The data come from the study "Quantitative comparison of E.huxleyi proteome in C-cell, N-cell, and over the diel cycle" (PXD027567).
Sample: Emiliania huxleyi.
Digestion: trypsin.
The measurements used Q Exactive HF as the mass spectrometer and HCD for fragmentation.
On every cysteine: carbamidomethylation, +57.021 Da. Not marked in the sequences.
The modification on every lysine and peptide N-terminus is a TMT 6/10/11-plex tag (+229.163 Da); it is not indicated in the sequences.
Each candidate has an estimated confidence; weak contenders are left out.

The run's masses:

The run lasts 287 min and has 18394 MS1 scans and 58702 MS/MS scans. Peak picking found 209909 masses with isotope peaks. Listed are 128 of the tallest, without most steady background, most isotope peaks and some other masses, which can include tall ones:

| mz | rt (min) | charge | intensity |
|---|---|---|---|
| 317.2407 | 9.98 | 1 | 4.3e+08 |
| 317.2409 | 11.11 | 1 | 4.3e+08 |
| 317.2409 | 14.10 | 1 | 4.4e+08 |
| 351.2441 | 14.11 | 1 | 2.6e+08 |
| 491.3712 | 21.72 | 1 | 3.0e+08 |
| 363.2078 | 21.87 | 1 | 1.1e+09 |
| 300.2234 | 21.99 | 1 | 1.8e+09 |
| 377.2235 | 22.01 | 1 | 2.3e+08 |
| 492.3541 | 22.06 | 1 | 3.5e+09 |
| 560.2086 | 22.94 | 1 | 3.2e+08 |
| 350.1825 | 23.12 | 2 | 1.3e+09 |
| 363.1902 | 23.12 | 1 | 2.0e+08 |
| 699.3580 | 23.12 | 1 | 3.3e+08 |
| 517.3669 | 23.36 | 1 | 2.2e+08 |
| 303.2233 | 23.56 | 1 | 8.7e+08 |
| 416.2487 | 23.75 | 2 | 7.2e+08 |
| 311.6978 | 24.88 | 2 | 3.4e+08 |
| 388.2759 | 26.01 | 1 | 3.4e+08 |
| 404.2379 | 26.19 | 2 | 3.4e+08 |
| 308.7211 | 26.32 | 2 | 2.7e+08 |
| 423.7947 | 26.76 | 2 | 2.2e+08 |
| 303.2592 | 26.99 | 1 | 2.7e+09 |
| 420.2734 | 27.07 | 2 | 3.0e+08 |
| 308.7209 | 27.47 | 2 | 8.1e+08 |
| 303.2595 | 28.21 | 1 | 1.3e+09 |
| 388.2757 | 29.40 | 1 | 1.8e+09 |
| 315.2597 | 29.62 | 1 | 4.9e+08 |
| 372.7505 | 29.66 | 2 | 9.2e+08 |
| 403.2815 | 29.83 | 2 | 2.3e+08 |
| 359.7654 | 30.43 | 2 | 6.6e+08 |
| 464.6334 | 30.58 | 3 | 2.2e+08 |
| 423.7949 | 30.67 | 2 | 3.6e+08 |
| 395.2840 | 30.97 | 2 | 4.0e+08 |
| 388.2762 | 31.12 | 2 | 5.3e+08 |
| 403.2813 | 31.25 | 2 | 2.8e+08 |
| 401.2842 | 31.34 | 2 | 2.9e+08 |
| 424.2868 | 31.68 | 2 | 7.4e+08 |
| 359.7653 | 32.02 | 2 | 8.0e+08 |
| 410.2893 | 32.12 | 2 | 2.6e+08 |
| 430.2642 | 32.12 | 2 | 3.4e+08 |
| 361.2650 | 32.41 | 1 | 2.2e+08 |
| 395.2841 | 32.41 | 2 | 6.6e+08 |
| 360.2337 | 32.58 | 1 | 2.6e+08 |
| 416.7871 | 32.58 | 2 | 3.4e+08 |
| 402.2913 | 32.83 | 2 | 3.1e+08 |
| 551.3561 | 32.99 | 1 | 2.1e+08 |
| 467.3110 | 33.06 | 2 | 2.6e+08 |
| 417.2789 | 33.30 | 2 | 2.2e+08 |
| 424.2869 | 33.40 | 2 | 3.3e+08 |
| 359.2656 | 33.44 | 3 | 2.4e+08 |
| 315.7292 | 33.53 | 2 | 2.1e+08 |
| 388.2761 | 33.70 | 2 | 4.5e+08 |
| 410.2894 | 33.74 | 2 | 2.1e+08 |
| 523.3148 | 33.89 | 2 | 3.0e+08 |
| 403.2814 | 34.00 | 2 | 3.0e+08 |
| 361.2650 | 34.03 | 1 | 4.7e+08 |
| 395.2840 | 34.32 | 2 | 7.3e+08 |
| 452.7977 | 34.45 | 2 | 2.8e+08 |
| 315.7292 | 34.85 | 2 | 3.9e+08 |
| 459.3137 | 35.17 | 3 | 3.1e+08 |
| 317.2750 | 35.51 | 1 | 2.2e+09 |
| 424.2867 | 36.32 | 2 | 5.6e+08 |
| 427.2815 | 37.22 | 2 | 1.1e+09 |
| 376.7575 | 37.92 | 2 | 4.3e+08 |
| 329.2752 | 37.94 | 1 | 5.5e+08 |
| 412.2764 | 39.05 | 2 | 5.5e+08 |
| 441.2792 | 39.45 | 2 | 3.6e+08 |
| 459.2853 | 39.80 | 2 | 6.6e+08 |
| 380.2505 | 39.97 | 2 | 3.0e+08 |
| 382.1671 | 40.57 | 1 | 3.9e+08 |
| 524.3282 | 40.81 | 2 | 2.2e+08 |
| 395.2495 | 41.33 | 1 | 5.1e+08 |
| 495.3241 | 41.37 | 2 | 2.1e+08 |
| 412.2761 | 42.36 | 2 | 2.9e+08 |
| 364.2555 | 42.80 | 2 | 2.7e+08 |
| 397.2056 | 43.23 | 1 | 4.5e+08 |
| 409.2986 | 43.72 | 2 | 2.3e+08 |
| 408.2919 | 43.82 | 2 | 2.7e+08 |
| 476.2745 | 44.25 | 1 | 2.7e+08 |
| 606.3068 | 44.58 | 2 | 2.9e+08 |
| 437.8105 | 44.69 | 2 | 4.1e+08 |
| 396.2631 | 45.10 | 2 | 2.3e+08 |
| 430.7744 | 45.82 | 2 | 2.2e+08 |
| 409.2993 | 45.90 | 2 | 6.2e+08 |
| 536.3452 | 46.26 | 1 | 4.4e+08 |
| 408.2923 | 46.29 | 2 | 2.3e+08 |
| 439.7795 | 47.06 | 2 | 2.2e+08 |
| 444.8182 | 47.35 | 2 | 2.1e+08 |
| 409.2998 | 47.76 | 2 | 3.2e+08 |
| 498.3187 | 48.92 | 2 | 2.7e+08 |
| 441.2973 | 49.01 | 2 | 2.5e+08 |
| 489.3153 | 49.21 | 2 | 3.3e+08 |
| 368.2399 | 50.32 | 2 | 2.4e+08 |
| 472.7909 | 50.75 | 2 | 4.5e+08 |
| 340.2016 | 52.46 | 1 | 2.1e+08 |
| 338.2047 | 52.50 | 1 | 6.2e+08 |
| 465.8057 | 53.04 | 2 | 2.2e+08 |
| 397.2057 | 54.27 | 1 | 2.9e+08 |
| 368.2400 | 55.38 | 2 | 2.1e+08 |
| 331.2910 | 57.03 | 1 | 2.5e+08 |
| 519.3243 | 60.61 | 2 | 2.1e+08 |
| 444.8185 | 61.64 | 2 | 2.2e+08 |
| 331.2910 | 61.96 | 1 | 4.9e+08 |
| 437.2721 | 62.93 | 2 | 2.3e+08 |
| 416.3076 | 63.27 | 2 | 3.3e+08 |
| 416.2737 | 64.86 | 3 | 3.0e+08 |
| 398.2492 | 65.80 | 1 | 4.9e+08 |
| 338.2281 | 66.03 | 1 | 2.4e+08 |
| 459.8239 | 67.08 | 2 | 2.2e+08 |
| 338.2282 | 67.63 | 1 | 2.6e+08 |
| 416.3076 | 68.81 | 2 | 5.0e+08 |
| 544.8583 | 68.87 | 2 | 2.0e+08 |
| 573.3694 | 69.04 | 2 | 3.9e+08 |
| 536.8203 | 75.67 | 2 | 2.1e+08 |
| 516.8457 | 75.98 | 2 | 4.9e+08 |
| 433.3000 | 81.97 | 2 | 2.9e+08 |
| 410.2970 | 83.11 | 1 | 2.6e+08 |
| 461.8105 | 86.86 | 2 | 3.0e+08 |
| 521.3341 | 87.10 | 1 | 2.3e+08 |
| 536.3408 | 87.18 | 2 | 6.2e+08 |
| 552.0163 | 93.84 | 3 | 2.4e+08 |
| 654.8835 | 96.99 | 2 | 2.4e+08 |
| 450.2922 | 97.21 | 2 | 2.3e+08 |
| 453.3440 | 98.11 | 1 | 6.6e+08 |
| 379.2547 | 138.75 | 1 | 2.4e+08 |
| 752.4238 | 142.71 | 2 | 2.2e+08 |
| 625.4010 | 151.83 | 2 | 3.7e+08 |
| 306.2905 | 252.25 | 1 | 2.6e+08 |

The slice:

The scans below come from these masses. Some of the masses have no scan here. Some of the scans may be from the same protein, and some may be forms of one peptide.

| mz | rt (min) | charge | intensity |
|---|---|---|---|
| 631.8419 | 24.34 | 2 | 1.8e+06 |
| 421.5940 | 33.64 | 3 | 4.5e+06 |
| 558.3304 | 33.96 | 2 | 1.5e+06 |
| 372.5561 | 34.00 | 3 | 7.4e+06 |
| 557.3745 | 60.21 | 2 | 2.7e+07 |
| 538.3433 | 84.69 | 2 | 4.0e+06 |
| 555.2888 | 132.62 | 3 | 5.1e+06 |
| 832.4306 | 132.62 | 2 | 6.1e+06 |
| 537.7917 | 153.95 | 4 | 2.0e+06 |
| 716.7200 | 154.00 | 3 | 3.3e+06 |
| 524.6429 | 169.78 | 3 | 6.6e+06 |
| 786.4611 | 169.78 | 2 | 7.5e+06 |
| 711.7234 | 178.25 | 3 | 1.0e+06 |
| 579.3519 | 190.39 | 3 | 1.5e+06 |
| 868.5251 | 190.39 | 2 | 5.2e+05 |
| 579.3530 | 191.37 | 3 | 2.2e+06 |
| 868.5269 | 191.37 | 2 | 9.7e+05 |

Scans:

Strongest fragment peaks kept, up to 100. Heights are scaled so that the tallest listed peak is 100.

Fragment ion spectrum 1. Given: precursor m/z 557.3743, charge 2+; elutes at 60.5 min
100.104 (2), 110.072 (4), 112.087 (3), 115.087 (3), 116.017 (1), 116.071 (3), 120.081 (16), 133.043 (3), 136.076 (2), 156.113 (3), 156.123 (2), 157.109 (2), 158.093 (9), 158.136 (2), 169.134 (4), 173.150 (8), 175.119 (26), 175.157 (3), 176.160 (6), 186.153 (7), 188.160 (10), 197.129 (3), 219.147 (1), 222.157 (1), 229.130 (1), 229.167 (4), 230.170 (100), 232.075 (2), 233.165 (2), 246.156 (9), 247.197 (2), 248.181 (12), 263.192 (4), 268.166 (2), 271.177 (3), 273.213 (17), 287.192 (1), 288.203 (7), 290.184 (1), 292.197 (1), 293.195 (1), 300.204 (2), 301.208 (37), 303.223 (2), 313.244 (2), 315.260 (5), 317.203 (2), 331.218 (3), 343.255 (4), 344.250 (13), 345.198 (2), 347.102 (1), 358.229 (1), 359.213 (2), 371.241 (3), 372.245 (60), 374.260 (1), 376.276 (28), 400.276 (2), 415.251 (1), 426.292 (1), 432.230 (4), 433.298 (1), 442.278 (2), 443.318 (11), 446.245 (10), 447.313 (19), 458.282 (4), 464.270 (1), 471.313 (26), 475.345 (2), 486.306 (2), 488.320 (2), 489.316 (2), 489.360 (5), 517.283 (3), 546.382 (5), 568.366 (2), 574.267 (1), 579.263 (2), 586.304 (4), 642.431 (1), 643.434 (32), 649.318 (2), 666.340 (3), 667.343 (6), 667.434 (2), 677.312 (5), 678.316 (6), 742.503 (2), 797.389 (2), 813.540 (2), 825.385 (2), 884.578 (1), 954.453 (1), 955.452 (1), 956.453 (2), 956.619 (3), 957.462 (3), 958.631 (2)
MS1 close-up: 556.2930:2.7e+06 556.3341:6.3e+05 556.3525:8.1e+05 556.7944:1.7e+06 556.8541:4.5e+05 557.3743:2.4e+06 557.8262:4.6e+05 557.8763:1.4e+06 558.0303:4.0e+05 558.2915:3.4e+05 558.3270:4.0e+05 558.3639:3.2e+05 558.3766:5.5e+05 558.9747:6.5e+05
Proposed peptides: {"AAVPVAK": "good"}
From: Large ribosomal subunit protein uL4c (EMIHUDRAFT_441818, R1DBB7)
Assignments:
230.170 → cleaved tag
372.245 → b2
301.208 → b1
643.434 → y4
376.276 → y1
471.313 → b3
447.313 → y2
273.213 → a1
344.250 → a2
443.318 → a3
546.382 → y3
742.503 → y5
268.166 → AVP internal
568.366 → b4
667.434 → b5
813.540 → y6

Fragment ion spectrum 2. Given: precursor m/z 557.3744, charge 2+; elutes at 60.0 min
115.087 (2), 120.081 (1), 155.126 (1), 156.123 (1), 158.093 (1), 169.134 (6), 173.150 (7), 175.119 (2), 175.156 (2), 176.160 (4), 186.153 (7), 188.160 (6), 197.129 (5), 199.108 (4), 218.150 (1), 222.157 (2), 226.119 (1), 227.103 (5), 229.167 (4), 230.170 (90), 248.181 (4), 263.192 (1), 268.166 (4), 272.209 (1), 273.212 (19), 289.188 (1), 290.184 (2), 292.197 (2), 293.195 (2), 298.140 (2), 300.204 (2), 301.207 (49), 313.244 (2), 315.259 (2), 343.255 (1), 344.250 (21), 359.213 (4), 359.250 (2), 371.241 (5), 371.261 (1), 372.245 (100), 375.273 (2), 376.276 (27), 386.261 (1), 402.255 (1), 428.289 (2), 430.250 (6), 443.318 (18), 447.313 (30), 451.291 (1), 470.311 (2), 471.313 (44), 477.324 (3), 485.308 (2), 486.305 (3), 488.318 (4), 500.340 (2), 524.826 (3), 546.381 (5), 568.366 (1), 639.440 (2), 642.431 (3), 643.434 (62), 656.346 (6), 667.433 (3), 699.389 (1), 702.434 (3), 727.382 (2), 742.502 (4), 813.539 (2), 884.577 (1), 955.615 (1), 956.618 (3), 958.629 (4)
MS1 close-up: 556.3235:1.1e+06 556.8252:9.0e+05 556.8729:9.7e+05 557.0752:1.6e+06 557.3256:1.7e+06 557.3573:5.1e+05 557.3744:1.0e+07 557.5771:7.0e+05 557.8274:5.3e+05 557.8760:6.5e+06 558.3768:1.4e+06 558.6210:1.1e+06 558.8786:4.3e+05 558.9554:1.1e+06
Same precursor as scan 1. Shared peaks include that scan's b4, b5, y1, y2, y3, y4, y5 and y6.
Proposed peptides: {"AAVPVAK": "firm"}
From: Large ribosomal subunit protein uL4c (EMIHUDRAFT_441818, R1DBB7)
Assignments:
372.245 → b2
230.170 → cleaved tag
643.434 → y4
301.207 → b1
471.313 → b3
447.313 → y2
376.276 → y1
344.250 → a2
273.212 → a1
443.318 → a3
169.134 → VP-CO internal
546.381 → y3
197.129 → VP internal
268.166 → AVP internal
742.502 → y5
667.433 → b5
813.539 → y6
639.440 → a5
359.250 → y1-NH3
568.366 → b4

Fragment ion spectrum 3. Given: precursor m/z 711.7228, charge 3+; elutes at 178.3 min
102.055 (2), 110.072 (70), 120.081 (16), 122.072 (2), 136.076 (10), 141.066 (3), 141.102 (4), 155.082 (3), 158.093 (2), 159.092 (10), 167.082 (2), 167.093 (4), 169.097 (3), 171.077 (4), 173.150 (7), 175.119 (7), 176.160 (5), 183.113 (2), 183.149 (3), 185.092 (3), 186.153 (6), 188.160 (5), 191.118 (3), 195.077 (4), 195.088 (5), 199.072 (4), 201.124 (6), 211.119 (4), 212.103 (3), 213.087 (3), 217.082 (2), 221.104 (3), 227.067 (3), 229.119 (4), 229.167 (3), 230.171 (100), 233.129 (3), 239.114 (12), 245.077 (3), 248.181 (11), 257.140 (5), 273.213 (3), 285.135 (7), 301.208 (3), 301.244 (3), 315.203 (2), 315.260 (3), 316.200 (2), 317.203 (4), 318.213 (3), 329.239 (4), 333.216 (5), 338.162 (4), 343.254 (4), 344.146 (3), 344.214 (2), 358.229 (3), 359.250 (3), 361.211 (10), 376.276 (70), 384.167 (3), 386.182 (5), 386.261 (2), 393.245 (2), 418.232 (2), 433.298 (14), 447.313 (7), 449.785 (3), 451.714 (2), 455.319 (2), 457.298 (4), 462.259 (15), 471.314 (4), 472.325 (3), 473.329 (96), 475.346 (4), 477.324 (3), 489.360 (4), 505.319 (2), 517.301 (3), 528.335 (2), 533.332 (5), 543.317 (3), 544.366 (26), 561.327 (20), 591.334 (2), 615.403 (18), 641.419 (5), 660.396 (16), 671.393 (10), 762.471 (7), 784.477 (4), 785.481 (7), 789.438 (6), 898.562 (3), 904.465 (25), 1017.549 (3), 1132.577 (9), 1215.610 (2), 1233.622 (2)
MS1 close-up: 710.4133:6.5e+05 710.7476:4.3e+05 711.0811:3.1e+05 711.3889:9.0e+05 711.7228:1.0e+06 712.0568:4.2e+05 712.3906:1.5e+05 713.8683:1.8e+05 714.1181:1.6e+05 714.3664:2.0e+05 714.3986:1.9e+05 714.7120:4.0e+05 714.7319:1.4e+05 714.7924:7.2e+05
Proposed peptides: {"MTVVEDLDTHFAAPK picked at isotope +1": "firm"}
From: Large ribosomal subunit protein uL4c (EMIHUDRAFT_441818, R1DBB7)
Assignments:
230.171 → cleaved tag
473.329 → y2
376.276 → y1
110.072 → immonium H
544.366 → y3
904.465 → b6
561.327 → b3
615.403 → y4
660.396 → b4
120.081 → immonium F
462.259 → b2
239.114 → TH internal
361.211 → b1
1132.577 → b8
285.135 → HF internal
762.471 → y5
789.438 → b5
201.124 → TV internal
257.140 → HF-CO internal
386.182 → THF internal
333.216 → a1
533.332 → a3
141.102 → AP-CO internal
229.119 → VE internal
211.119 → TH-CO internal
199.072 → DT-H2O internal
1017.549 → b7
169.097 → AP internal
245.077 → ED internal
344.146 → VED internal
221.104 → TH-H2O internal
543.317 → b3-H2O
359.250 → y1-NH3
227.067 → ED-H2O internal
217.082 → DT internal
183.113 → TV-H2O internal
1215.610 → b9-H2O
455.319 → y2-H2O
102.055 → immonium E
1233.622 → b9

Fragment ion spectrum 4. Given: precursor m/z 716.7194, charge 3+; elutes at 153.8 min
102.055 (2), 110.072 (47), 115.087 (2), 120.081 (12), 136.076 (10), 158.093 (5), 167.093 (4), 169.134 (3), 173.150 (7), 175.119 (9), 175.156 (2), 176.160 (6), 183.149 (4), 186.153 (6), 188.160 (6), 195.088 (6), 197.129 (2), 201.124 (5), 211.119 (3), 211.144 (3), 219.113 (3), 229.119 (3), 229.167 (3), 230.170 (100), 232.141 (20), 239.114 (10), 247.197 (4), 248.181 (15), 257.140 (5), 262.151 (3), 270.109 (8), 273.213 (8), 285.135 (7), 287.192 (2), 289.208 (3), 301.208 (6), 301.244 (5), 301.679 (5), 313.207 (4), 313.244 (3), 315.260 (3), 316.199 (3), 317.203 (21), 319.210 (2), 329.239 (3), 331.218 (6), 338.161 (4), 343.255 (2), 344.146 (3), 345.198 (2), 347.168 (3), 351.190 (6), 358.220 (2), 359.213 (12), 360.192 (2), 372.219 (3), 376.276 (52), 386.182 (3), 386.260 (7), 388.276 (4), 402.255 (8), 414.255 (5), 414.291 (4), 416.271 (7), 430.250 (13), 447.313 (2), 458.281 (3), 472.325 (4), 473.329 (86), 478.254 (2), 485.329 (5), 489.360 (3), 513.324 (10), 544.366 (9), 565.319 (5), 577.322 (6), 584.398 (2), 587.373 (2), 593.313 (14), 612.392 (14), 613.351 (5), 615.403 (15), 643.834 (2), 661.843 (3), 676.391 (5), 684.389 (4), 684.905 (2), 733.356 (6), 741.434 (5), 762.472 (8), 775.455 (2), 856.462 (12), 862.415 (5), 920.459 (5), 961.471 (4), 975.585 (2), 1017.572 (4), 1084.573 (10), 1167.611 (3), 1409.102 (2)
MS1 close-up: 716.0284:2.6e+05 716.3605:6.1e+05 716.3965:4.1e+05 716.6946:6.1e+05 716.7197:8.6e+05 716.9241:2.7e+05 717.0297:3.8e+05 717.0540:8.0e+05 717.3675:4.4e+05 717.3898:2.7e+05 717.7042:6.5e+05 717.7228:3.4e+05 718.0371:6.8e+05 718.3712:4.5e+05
Proposed peptides: {"M[Oxidation]TVVEDLDTHFAAPK": "good"}
From: Large ribosomal subunit protein uL4c (EMIHUDRAFT_441818, R1DBB7)
Assignments:
230.170 → cleaved tag
473.329 → y2
376.276 → y1
110.072 → immonium H
615.403 → y4
612.392 → b4-CH4SO
856.462 → b6-CH4SO
120.081 → immonium F
513.324 → b3-CH4SO
1084.573 → b8-CH4SO
544.366 → y3
762.472 → y5
577.322 → b3
414.255 → b2-CH4SO
920.459 → b6
676.391 → b4
741.434 → b5-CH4SO
386.182 → THF internal
344.146 → VED internal
478.254 → b2
102.055 → immonium E

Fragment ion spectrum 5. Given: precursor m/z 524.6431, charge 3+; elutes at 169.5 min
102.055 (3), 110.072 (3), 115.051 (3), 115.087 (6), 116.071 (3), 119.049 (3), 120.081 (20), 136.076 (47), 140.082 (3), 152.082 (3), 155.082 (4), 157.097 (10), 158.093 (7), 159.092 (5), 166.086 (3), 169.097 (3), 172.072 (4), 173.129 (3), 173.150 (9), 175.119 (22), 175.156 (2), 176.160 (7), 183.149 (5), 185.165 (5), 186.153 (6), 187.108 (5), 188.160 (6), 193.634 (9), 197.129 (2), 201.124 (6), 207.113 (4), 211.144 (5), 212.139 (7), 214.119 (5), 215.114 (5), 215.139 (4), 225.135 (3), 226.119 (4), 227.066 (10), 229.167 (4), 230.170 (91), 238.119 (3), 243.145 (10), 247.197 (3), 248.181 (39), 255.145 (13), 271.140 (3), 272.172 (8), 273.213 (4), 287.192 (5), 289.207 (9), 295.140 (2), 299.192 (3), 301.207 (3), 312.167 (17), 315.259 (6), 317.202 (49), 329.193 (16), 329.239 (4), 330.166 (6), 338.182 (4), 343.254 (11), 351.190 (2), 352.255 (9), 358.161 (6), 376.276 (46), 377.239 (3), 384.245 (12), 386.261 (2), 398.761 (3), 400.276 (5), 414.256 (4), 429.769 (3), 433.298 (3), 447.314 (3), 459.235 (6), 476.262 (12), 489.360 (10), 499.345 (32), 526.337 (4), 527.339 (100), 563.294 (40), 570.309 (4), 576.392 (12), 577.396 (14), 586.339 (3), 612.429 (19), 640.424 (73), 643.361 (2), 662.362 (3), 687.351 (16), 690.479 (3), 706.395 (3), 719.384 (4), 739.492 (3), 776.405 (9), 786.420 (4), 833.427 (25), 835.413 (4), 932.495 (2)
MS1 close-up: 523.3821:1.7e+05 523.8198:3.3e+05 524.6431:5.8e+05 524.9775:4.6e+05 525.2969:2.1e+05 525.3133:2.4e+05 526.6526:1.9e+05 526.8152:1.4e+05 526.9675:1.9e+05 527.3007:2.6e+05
Proposed peptides: {"SPLLVGGGVSFGPR": "firm"}
From: Large ribosomal subunit protein uL4c (EMIHUDRAFT_441818, R1DBB7)
Assignments:
527.339 → b3
230.170 → cleaved tag
640.424 → b4
317.202 → b1
563.294 → y5
499.345 → a3
833.427 → y9
175.119 → y1
120.081 → immonium F
612.429 → a4
312.167 → y3-NH3
329.193 → y3
255.145 → y2-NH3
476.262 → y4
157.097 → VG internal
776.405 → y8
289.207 → a1
272.172 → y2
158.093 → y1-NH3
459.235 → y4-NH3
187.108 → VS internal
211.144 → PL internal
183.149 → PL-CO internal
214.119 → VGG internal
172.072 → GGG internal
155.082 → GP internal
719.384 → y7
414.256 → b2
271.140 → VGGG internal
169.097 → VS-H2O internal
739.492 → b5
662.362 → y6
115.051 → GG internal
932.495 → y10
351.190 → y7-H2O^2
386.261 → a2

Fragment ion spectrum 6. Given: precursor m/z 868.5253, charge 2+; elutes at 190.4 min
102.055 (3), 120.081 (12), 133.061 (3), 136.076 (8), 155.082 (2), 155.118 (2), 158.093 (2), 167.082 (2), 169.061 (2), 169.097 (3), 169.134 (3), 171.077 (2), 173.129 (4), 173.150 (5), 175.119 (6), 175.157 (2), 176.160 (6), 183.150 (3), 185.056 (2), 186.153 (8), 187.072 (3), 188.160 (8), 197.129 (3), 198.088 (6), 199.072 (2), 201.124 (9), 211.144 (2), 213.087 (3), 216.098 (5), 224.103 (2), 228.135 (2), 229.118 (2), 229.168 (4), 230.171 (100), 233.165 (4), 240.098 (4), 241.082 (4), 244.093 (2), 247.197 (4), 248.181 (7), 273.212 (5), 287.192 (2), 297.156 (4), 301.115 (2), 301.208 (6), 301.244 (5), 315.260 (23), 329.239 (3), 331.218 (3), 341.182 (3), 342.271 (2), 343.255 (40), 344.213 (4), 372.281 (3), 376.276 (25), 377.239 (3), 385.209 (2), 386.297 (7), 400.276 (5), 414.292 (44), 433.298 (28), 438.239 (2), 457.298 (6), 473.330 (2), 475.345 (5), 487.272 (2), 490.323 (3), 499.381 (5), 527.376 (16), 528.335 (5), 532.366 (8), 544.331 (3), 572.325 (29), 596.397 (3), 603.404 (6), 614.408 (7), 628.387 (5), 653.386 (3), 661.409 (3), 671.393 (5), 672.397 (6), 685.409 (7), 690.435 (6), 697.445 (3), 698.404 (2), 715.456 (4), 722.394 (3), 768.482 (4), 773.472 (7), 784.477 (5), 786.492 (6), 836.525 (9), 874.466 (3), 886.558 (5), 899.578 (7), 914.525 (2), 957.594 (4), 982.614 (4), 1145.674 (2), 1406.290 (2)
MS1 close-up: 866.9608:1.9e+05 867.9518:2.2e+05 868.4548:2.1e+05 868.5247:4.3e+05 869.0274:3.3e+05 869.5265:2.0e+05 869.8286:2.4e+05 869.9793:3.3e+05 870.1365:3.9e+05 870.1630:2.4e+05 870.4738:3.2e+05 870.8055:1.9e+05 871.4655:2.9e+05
Proposed peptides: {"LAISTALM[Oxidation]SAVGK": "firm"}
From: Large ribosomal subunit protein uL4c (EMIHUDRAFT_441818, R1DBB7)
Assignments:
230.171 → cleaved tag
414.292 → b2
343.255 → b1
433.298 → y2
376.276 → y1
315.260 → a1
527.376 → b3
836.525 → prec-CH4SO^2
532.366 → y3
386.297 → a2
614.408 → b4
899.578 → b7
773.472 → y6-CH4SO
786.492 → b6
603.404 → y4
690.435 → y5
499.381 → a3
886.558 → y7-CH4SO
768.482 → b6-H2O
957.594 → y8-CH4SO
715.456 → b5
982.614 → b8-CH4SO
697.445 → b5-H2O
596.397 → b4-H2O
1145.674 → y10-CH4SO
228.135 → AVG internal

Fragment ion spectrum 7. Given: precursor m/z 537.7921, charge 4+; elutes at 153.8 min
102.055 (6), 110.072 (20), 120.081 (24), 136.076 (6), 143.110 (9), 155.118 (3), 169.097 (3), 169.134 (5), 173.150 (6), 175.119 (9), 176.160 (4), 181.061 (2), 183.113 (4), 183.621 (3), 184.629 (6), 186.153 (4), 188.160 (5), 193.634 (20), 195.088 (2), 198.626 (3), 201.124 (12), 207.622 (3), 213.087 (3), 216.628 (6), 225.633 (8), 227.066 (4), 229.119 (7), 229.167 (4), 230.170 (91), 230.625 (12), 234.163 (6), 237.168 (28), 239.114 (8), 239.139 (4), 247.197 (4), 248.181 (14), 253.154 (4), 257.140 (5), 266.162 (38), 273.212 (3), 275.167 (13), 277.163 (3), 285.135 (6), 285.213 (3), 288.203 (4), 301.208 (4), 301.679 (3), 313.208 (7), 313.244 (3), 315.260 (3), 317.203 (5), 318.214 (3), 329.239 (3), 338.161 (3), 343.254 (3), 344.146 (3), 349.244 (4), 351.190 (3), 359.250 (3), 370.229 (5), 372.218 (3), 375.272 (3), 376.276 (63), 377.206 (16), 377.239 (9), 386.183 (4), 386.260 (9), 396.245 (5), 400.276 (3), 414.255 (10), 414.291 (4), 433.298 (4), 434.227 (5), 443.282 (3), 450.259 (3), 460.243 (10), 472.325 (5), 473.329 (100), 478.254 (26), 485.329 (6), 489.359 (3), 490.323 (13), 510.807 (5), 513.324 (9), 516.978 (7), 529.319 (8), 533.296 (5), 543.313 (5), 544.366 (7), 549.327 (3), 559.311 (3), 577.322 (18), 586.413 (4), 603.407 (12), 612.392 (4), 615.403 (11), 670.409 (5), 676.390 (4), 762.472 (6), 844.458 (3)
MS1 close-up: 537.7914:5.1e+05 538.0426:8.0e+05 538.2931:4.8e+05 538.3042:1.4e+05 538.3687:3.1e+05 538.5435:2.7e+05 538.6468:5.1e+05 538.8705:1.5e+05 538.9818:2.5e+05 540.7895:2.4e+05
Same neutral mass as scan 4, in a different charge state and at about the same time. Shared peaks include scan 4's b2, b3, b4, y1, y2, y3, y4 and y5.
Proposed peptides: {"M[Oxidation]TVVEDLDTHFAAPK": "firm"}
From: Large ribosomal subunit protein uL4c (EMIHUDRAFT_441818, R1DBB7)
Assignments:
473.329 → y2
230.170 → cleaved tag
376.276 → y1
237.168 → y2^2
478.254 → b2
120.081 → immonium F
110.072 → immonium H
577.322 → b3
377.206 → b1
615.403 → y4
460.243 → b2-H2O
414.255 → b2-CH4SO
513.324 → b3-CH4SO
544.366 → y3
102.055 → immonium E
762.472 → y5
612.392 → b4-CH4SO
676.390 → b4
386.183 → THF internal
450.259 → a2
549.327 → a3
344.146 → VED internal
559.311 → b3-H2O
359.250 → y1-NH3

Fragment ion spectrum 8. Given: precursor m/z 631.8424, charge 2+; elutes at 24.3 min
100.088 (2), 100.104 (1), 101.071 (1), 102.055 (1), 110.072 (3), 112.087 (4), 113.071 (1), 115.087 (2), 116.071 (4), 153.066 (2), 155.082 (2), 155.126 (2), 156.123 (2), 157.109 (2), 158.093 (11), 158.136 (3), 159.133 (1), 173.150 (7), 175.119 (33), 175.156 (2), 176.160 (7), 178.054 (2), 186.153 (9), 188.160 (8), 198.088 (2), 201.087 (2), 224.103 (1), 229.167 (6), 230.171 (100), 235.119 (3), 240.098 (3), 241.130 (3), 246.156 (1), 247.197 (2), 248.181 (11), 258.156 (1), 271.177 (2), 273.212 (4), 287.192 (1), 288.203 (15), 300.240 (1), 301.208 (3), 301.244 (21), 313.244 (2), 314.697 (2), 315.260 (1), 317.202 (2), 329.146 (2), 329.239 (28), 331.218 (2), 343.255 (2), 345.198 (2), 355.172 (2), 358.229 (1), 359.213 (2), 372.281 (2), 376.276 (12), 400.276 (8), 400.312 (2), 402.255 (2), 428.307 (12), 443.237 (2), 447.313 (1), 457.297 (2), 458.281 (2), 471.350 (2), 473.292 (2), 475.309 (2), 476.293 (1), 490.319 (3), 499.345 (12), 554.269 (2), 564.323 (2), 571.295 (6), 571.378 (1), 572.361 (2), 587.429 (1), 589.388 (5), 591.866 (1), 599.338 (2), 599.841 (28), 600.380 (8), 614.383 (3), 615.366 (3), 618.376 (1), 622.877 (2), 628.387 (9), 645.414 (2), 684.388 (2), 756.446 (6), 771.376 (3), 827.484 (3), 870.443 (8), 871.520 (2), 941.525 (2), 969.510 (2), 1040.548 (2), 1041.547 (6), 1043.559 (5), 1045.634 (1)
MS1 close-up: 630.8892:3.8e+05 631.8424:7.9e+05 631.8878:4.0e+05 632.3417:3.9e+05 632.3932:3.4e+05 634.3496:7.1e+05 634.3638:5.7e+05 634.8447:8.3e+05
Proposed peptides: {"VVAEQANM[Oxidation]R": "firm"}
From: Large ribosomal subunit protein uL4c (EMIHUDRAFT_441818, R1DBB7)
Assignments:
230.171 → cleaved tag
175.119 → y1
329.239 → b1
599.841 → prec-CH4SO^2
301.244 → a1
428.307 → b2
499.345 → b3
158.093 → y1-NH3
628.387 → b4
870.443 → y8-CH4SO
571.295 → y5-CH4SO
756.446 → b5
112.087 → immonium R-NH3
771.376 → y7-CH4SO
827.484 → b6
941.525 → b7
157.109 → y1-H2O
400.312 → a2
329.146 → AEQ internal
443.237 → y4-CH4SO
471.350 → a3
258.156 → y2-CH4SO
101.071 → immonium Q
102.055 → immonium E

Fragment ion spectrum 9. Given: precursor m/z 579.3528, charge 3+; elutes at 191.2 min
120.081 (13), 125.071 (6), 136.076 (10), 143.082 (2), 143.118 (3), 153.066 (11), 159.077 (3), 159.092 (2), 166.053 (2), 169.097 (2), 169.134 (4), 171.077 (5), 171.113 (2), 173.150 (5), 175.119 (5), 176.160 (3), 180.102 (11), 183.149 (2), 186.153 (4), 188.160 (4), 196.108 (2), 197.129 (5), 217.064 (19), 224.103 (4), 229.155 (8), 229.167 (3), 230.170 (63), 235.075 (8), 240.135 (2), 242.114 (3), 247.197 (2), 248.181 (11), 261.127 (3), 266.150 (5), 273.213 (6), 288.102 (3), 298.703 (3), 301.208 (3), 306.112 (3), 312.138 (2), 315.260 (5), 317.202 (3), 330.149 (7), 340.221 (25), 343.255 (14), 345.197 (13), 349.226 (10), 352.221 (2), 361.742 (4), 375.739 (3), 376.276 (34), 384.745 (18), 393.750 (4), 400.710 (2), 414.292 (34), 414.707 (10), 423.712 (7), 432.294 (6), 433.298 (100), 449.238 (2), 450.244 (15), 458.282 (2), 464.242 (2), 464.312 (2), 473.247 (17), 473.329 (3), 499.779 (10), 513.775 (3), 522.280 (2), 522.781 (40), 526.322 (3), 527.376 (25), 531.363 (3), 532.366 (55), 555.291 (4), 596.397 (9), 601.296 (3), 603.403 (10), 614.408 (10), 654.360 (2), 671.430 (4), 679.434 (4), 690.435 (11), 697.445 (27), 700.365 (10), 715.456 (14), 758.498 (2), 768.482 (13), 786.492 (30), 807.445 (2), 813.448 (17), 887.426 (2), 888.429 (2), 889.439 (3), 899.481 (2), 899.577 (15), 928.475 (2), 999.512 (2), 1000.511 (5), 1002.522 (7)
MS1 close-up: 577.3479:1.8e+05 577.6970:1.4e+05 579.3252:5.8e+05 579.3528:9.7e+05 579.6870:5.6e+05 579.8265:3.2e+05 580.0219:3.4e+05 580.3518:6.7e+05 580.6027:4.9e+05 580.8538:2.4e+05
Same neutral mass as scan 6, at another charge. Recurring here: that scan's b5, b6, b7, y1, y2, y3, y4 and y5.
Proposed peptides: {"LAISTALM[Oxidation]SAVGK": "firm"}
From: Large ribosomal subunit protein uL4c (EMIHUDRAFT_441818, R1DBB7)
Assignments:
433.298 → y2
230.170 → cleaved tag
532.366 → y3
414.292 → b2
376.276 → y1
786.492 → b6
697.445 → b5-H2O
527.376 → b3
217.064 → M[Oxidation]S-H2O internal
899.577 → b7
343.255 → b1
715.456 → b5
768.482 → b6-H2O
690.435 → y5
614.408 → b4
603.403 → y4
596.397 → b4-H2O
235.075 → M[Oxidation]S internal
315.260 → a1
288.102 → M[Oxidation]SA-H2O internal
261.127 → LM[Oxidation] internal
306.112 → M[Oxidation]SA internal
159.077 → SA internal
143.118 → AV-CO internal
758.498 → a6
171.113 → AV internal

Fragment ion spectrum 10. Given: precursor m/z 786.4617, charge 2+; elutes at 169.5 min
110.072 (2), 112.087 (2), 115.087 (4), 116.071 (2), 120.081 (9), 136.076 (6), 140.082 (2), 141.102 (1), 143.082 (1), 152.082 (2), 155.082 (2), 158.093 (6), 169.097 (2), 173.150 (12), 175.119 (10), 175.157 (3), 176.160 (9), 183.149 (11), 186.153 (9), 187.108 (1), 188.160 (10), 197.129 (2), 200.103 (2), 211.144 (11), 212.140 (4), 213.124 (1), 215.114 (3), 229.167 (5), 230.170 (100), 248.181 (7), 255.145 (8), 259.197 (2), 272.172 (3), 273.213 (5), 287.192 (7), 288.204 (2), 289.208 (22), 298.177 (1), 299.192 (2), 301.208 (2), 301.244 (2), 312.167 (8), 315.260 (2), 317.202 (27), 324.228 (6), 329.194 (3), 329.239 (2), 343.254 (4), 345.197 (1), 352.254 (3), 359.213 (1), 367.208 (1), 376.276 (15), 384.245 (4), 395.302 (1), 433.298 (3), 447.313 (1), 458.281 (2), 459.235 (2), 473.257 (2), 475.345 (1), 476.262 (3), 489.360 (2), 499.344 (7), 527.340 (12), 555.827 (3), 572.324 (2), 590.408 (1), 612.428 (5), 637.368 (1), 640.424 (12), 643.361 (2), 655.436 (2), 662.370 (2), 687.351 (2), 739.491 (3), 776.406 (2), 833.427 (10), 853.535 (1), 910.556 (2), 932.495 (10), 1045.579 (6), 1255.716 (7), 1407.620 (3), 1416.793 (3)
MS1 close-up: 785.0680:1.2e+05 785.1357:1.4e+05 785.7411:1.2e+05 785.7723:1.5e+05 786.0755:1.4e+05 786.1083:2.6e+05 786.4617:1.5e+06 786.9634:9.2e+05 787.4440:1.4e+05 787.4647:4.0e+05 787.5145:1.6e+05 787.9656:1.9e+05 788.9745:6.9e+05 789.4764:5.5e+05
The same neutral mass as scan 5, in a different charge state and at about the same time. The peaks in common include scan 5's b5, y1, y2, y3, y4, y8, y9 and y10.
Proposed peptides: {"SPLLVGGGVSFGPR": "firm"}
From: Large ribosomal subunit protein uL4c (EMIHUDRAFT_441818, R1DBB7)
Assignments:
230.170 → cleaved tag
317.202 → b1
289.208 → a1
640.424 → b4
527.340 → b3
175.119 → y1
833.427 → y9
932.495 → y10
120.081 → immonium F
312.167 → y3-NH3
255.145 → y2-NH3
499.344 → a3
1255.716 → y13
324.228 → PLL internal
1045.579 → y11
158.093 → y1-NH3
612.428 → a4
272.172 → y2
739.491 → b5
329.194 → y3
476.262 → y4
776.406 → y8
459.235 → y4-NH3
910.556 → b8
112.087 → immonium R-NH3
853.535 → b7

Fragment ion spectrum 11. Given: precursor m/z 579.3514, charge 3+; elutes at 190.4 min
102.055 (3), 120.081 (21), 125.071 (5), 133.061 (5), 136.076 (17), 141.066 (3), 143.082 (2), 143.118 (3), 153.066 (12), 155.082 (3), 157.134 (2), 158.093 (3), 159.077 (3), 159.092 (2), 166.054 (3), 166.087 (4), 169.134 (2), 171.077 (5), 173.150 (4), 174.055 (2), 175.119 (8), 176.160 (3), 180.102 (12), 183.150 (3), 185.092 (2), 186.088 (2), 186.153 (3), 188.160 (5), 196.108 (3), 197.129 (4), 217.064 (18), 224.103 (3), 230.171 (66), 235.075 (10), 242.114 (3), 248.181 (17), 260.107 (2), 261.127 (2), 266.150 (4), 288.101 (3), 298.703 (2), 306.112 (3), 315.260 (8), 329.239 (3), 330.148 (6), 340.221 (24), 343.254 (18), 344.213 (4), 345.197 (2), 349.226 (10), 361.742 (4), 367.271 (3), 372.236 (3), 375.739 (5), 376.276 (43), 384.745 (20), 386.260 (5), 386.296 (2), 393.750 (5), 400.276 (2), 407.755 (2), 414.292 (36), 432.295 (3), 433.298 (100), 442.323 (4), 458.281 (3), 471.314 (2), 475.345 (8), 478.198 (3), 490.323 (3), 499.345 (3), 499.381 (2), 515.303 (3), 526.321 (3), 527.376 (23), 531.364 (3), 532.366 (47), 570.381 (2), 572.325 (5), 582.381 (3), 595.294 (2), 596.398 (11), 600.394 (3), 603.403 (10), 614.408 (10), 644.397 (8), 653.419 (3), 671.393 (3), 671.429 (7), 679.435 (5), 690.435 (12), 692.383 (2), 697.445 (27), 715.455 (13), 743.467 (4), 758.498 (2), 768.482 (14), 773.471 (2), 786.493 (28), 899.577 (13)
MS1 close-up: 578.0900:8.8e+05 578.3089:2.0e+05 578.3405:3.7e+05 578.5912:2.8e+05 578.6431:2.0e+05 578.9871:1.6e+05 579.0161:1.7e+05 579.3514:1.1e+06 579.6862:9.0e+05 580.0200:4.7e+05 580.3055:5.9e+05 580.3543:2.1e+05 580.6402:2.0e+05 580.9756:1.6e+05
The same neutral mass as scan 6, in a different charge state and at about the same time. Shared peaks include that scan's b5, b6, b7, y1, y2, y3, y4 and y5.
Proposed peptides: {"LAISTALM[Oxidation]SAVGK": "firm"}
From: Large ribosomal subunit protein uL4c (EMIHUDRAFT_441818, R1DBB7)
Assignments:
433.298 → y2
230.171 → cleaved tag
532.366 → y3
376.276 → y1
414.292 → b2
786.493 → b6
697.445 → b5-H2O
527.376 → b3
343.254 → b1
217.064 → M[Oxidation]S-H2O internal
768.482 → b6-H2O
899.577 → b7
715.455 → b5
690.435 → y5
596.398 → b4-H2O
614.408 → b4
235.075 → M[Oxidation]S internal
603.403 → y4
315.260 → a1
306.112 → M[Oxidation]SA internal
159.077 → SA internal
141.066 → SA-H2O internal
288.101 → M[Oxidation]SA-H2O internal
261.127 → LM[Oxidation] internal
499.381 → a3
773.471 → y6-CH4SO
386.296 → a2
758.498 → a6

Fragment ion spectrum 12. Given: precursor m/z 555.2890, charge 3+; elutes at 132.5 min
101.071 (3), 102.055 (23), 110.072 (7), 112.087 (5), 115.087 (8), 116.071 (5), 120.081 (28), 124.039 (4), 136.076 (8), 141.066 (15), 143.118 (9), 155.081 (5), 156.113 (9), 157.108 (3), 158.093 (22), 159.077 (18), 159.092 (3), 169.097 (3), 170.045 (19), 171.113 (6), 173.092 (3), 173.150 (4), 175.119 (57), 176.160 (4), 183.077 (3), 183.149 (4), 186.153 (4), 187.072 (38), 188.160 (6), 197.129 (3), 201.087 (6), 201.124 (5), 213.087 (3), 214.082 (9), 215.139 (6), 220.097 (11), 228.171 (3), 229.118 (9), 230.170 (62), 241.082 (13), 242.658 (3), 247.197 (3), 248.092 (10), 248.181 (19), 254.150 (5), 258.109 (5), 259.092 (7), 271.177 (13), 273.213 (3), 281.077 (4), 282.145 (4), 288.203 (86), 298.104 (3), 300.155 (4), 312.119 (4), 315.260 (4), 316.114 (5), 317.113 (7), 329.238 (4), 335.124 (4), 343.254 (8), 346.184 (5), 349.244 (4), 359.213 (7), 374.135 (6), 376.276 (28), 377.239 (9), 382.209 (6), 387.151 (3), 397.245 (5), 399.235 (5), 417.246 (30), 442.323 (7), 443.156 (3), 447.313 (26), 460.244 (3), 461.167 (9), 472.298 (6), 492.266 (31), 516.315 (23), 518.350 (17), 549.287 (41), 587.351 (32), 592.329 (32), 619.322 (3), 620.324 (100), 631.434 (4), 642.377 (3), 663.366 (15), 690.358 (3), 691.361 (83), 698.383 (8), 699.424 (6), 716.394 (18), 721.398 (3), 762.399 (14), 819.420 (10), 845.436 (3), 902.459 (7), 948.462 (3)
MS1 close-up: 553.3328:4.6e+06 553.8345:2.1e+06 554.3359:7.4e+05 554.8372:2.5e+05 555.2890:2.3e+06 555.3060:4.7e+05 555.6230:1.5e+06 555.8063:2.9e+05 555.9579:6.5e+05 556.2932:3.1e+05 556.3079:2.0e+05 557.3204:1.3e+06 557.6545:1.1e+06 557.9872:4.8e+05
Proposed peptides: {"FDGAAAGEEAVELR": "firm"}
From: Large ribosomal subunit protein uL4c (EMIHUDRAFT_441818, R1DBB7)
Assignments:
620.324 → b4
288.203 → y2
691.361 → b5
230.170 → cleaved tag
175.119 → y1
549.287 → b3
187.072 → GE internal
587.351 → y5
592.329 → a4
492.266 → b2
417.246 → y3
120.081 → immonium F
102.055 → immonium E
516.315 → y4
158.093 → y1-NH3
716.394 → y6
159.077 → GE-CO internal
663.366 → a5
762.399 → b6
271.177 → y2-NH3
241.082 → EE-H2O internal
819.420 → b7
377.239 → b1
229.118 → VE internal
143.118 → AV-CO internal
698.383 → y6-H2O
259.092 → EE internal
902.459 → y8
171.113 → AV internal
201.087 → EA internal
258.109 → AGE internal
112.087 → immonium R-NH3
201.124 → VE-CO internal
399.235 → y3-H2O
316.114 → GEE internal
282.145 → EAV-H2O internal
300.155 → EAV internal
349.244 → a1
157.108 → y1-H2O
173.092 → EA-CO internal
948.462 → b8
845.436 → y7
298.104 → GEE-H2O internal
183.077 → EA-H2O internal
387.151 → AGEE internal

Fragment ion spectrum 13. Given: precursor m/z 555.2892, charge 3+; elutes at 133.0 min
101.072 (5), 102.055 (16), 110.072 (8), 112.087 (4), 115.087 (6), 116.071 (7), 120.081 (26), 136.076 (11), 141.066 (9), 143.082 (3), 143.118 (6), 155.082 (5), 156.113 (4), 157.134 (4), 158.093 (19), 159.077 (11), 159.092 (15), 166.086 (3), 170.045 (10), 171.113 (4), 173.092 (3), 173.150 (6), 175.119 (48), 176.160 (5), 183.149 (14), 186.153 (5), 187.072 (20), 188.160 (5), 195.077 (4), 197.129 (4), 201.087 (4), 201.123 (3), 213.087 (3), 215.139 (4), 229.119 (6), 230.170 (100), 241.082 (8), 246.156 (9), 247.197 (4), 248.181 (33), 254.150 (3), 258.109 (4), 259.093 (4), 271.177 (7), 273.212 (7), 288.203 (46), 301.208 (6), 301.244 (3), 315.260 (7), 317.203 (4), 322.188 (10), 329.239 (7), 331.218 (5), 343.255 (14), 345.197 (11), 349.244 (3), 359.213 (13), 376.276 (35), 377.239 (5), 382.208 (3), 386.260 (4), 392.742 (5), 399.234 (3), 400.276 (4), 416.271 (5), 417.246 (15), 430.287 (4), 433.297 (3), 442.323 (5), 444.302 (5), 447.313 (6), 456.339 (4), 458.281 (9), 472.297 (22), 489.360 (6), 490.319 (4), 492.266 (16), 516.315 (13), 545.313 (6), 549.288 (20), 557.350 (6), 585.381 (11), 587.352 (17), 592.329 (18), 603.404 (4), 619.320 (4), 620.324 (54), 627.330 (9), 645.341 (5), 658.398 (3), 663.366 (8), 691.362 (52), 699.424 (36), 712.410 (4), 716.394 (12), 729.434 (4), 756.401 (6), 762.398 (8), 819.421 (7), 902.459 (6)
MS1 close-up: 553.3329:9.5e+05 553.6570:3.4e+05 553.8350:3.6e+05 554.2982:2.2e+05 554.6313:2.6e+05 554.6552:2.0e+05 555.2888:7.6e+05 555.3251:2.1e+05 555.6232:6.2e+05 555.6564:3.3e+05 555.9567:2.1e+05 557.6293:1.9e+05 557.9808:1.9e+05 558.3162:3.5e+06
Same precursor as scan 12. Recurring here: that scan's b7, y1, y2, y3, y4, y5, y6 and y8.
Proposed peptides: {"FDGAAAGEEAVELR": "firm"}
From: Large ribosomal subunit protein uL4c (EMIHUDRAFT_441818, R1DBB7)
Assignments:
230.170 → cleaved tag
620.324 → b4
691.362 → b5
175.119 → y1
288.203 → y2
120.081 → immonium F
549.288 → b3
158.093 → y1-NH3
592.329 → a4
587.352 → y5
102.055 → immonium E
492.266 → b2
417.246 → y3
516.315 → y4
716.394 → y6
663.366 → a5
762.398 → b6
271.177 → y2-NH3
819.421 → b7
902.459 → y8
377.239 → b1
258.109 → AGE internal
112.087 → immonium R-NH3
399.234 → y3-H2O
349.244 → a1

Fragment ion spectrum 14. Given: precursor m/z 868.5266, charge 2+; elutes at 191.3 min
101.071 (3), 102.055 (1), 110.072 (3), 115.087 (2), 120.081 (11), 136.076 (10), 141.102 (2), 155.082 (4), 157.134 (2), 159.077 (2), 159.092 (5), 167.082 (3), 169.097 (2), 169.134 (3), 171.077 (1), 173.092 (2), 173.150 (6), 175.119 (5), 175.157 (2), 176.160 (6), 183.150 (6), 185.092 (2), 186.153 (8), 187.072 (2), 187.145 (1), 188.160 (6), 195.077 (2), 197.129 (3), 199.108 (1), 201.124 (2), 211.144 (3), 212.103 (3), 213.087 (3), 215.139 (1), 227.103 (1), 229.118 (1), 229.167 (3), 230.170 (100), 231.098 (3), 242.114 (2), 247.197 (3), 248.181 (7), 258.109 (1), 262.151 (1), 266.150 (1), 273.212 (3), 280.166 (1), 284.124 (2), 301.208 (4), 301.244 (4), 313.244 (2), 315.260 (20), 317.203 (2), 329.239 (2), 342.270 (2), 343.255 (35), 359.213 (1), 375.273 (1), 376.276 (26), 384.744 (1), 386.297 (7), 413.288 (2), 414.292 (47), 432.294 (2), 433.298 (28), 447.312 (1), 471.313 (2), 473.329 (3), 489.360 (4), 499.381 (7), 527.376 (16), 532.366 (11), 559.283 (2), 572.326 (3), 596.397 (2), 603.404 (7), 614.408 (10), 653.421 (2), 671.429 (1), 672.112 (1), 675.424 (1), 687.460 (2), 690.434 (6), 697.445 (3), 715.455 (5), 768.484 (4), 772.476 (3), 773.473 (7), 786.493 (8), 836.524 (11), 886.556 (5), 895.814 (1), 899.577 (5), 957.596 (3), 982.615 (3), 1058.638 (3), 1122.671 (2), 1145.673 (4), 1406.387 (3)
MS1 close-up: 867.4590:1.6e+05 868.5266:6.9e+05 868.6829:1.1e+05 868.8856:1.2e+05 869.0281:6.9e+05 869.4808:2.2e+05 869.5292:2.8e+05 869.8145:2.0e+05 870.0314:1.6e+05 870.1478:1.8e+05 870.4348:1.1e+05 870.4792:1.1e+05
The same neutral mass as scan 9, in a different charge state and at about the same time. The peaks in common include scan 9's b5, b6, b7, y1, y2, y3, y4 and y5.
Proposed peptides: {"LAISTALM[Oxidation]SAVGK": "firm"}
From: Large ribosomal subunit protein uL4c (EMIHUDRAFT_441818, R1DBB7)
Assignments:
230.170 → cleaved tag
414.292 → b2
343.255 → b1
433.298 → y2
376.276 → y1
315.260 → a1
527.376 → b3
836.524 → prec-CH4SO^2
532.366 → y3
614.408 → b4
786.493 → b6
773.473 → y6-CH4SO
386.297 → a2
603.404 → y4
499.381 → a3
690.434 → y5
886.556 → y7-CH4SO
899.577 → b7
715.455 → b5
768.484 → b6-H2O
1145.673 → y10-CH4SO
155.082 → TA-H2O internal
697.445 → b5-H2O
982.615 → b8-CH4SO
957.596 → y8-CH4SO
1058.638 → y9-CH4SO
173.092 → TA internal
596.397 → b4-H2O
687.460 → a5
201.124 → IS internal
159.077 → SA internal

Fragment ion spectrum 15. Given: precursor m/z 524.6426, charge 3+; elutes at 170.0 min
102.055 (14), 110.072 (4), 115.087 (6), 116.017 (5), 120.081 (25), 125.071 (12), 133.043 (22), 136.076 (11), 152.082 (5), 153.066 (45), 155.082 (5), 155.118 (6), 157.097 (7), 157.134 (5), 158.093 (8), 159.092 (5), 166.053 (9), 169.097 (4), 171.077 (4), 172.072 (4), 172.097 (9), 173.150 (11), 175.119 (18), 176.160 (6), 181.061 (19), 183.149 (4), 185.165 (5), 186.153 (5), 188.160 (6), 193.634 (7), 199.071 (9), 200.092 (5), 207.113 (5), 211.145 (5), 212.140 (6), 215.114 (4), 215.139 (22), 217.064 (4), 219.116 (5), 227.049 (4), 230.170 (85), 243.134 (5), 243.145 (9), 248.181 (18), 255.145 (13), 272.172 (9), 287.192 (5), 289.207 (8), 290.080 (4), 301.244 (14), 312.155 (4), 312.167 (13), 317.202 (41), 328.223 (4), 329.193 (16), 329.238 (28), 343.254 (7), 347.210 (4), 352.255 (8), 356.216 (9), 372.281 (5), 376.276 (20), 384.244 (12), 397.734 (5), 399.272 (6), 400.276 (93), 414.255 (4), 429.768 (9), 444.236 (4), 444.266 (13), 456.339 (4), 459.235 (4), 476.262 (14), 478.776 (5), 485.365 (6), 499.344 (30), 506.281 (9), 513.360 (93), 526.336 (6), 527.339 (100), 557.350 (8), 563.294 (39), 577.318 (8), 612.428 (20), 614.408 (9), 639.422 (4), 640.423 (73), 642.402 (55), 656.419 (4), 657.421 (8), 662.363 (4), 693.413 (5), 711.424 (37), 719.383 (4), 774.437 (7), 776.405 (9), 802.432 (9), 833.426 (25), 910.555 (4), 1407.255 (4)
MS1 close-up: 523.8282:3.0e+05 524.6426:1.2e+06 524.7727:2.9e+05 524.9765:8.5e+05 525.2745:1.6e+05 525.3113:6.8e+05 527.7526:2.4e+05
The same precursor as scan 5. Shared peaks include scan 5's y2, y3, y4, y5, y6, y7, y8 and y9.
Proposed peptides: {"SPLLVGGGVSFGPR": "firm"}
From: Large ribosomal subunit protein uL4c (EMIHUDRAFT_441818, R1DBB7)
Assignments:
527.339 → b3
230.170 → cleaved tag
640.423 → b4
317.202 → b1
563.294 → y5
499.344 → a3
833.426 → y9
120.081 → immonium F
612.428 → a4
175.119 → y1
329.193 → y3
476.262 → y4
312.167 → y3-NH3
255.145 → y2-NH3
776.405 → y8
272.172 → y2
158.093 → y1-NH3
289.207 → a1
459.235 → y4-NH3
172.072 → GGG internal
414.255 → b2
662.363 → y6
719.383 → y7
910.555 → b8

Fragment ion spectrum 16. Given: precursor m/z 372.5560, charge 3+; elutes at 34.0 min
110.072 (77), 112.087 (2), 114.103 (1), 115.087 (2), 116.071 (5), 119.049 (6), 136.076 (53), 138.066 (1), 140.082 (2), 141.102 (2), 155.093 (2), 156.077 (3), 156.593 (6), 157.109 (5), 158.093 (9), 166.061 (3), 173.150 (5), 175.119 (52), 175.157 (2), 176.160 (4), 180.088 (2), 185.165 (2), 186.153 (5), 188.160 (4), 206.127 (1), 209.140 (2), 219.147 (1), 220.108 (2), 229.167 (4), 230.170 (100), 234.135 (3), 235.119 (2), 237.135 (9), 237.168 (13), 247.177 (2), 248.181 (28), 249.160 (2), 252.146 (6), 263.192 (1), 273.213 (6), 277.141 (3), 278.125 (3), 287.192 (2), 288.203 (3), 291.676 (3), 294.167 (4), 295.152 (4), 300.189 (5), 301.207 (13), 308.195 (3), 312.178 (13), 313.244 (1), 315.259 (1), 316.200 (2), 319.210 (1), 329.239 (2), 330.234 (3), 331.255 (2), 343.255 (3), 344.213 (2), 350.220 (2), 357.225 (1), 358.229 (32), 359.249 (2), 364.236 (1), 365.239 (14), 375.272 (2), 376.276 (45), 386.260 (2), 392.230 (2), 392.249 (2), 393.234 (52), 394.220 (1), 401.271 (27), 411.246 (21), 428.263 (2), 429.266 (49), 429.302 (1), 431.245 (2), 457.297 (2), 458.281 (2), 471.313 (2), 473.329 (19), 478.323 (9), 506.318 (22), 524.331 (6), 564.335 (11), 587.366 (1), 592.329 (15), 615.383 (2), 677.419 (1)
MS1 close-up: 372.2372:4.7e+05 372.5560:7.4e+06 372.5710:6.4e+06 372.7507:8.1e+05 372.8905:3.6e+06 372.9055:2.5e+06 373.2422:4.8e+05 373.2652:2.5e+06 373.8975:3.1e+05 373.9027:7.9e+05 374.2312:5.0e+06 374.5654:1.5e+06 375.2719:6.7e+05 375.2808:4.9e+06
Proposed peptides: {"AGAYLVHR": "good"}
From: Large ribosomal subunit protein uL4c (EMIHUDRAFT_441818, R1DBB7)
Assignments:
230.170 → cleaved tag
110.072 → immonium H
136.076 → immonium Y
393.234 → y3-H2O
175.119 → y1
429.266 → b3
358.229 → b2
401.271 → a3
506.318 → y4-H2O
411.246 → y3
592.329 → b4
312.178 → y2
301.207 → b1
564.335 → a4
237.135 → VH internal
158.093 → y1-NH3
156.593 → y2^2
524.331 → y4
273.213 → a1
157.109 → y1-H2O
294.167 → y2-H2O
295.152 → y2-NH3
330.234 → a2
112.087 → immonium R-NH3
350.220 → LVH internal
209.140 → VH-CO internal
206.127 → y3^2
394.220 → y3-NH3

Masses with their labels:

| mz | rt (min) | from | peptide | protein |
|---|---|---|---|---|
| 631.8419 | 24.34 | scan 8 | VVAEQANM[Oxidation]R | Large ribosomal subunit protein uL4c (R1DBB7) |
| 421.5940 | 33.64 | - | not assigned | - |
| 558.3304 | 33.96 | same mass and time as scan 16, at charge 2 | AGAYLVHR | Large ribosomal subunit protein uL4c (R1DBB7) |
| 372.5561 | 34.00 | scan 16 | AGAYLVHR | Large ribosomal subunit protein uL4c (R1DBB7) |
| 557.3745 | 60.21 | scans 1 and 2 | AAVPVAK | Large ribosomal subunit protein uL4c (R1DBB7) |
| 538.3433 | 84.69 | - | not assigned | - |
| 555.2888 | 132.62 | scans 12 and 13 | FDGAAAGEEAVELR | Large ribosomal subunit protein uL4c (R1DBB7) |
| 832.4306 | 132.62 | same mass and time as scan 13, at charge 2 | FDGAAAGEEAVELR | Large ribosomal subunit protein uL4c (R1DBB7) |
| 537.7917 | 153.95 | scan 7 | M[Oxidation]TVVEDLDTHFAAPK | Large ribosomal subunit protein uL4c (R1DBB7) |
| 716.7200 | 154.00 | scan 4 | M[Oxidation]TVVEDLDTHFAAPK | Large ribosomal subunit protein uL4c (R1DBB7) |
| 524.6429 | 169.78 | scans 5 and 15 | SPLLVGGGVSFGPR | Large ribosomal subunit protein uL4c (R1DBB7) |
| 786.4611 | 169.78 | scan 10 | SPLLVGGGVSFGPR | Large ribosomal subunit protein uL4c (R1DBB7) |
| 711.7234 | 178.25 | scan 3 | MTVVEDLDTHFAAPK picked at isotope +1 | Large ribosomal subunit protein uL4c (R1DBB7) |
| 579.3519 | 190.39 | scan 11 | LAISTALM[Oxidation]SAVGK | Large ribosomal subunit protein uL4c (R1DBB7) |
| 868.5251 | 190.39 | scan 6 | LAISTALM[Oxidation]SAVGK | Large ribosomal subunit protein uL4c (R1DBB7) |
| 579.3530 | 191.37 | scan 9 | LAISTALM[Oxidation]SAVGK | Large ribosomal subunit protein uL4c (R1DBB7) |
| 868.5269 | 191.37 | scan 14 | LAISTALM[Oxidation]SAVGK | Large ribosomal subunit protein uL4c (R1DBB7) |

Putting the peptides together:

- Scans 1, 2, 3, 4, 5, 6, 7, 8, 9, 10, 11, 12, 13, 14, 15 and 16: 7 peptides of Large ribosomal subunit protein uL4c (EMIHUDRAFT_441818, R1DBB7). These scans cover residues 34-54, 58-65, 67-75, 110-123 and 141-168 of its 245 residues.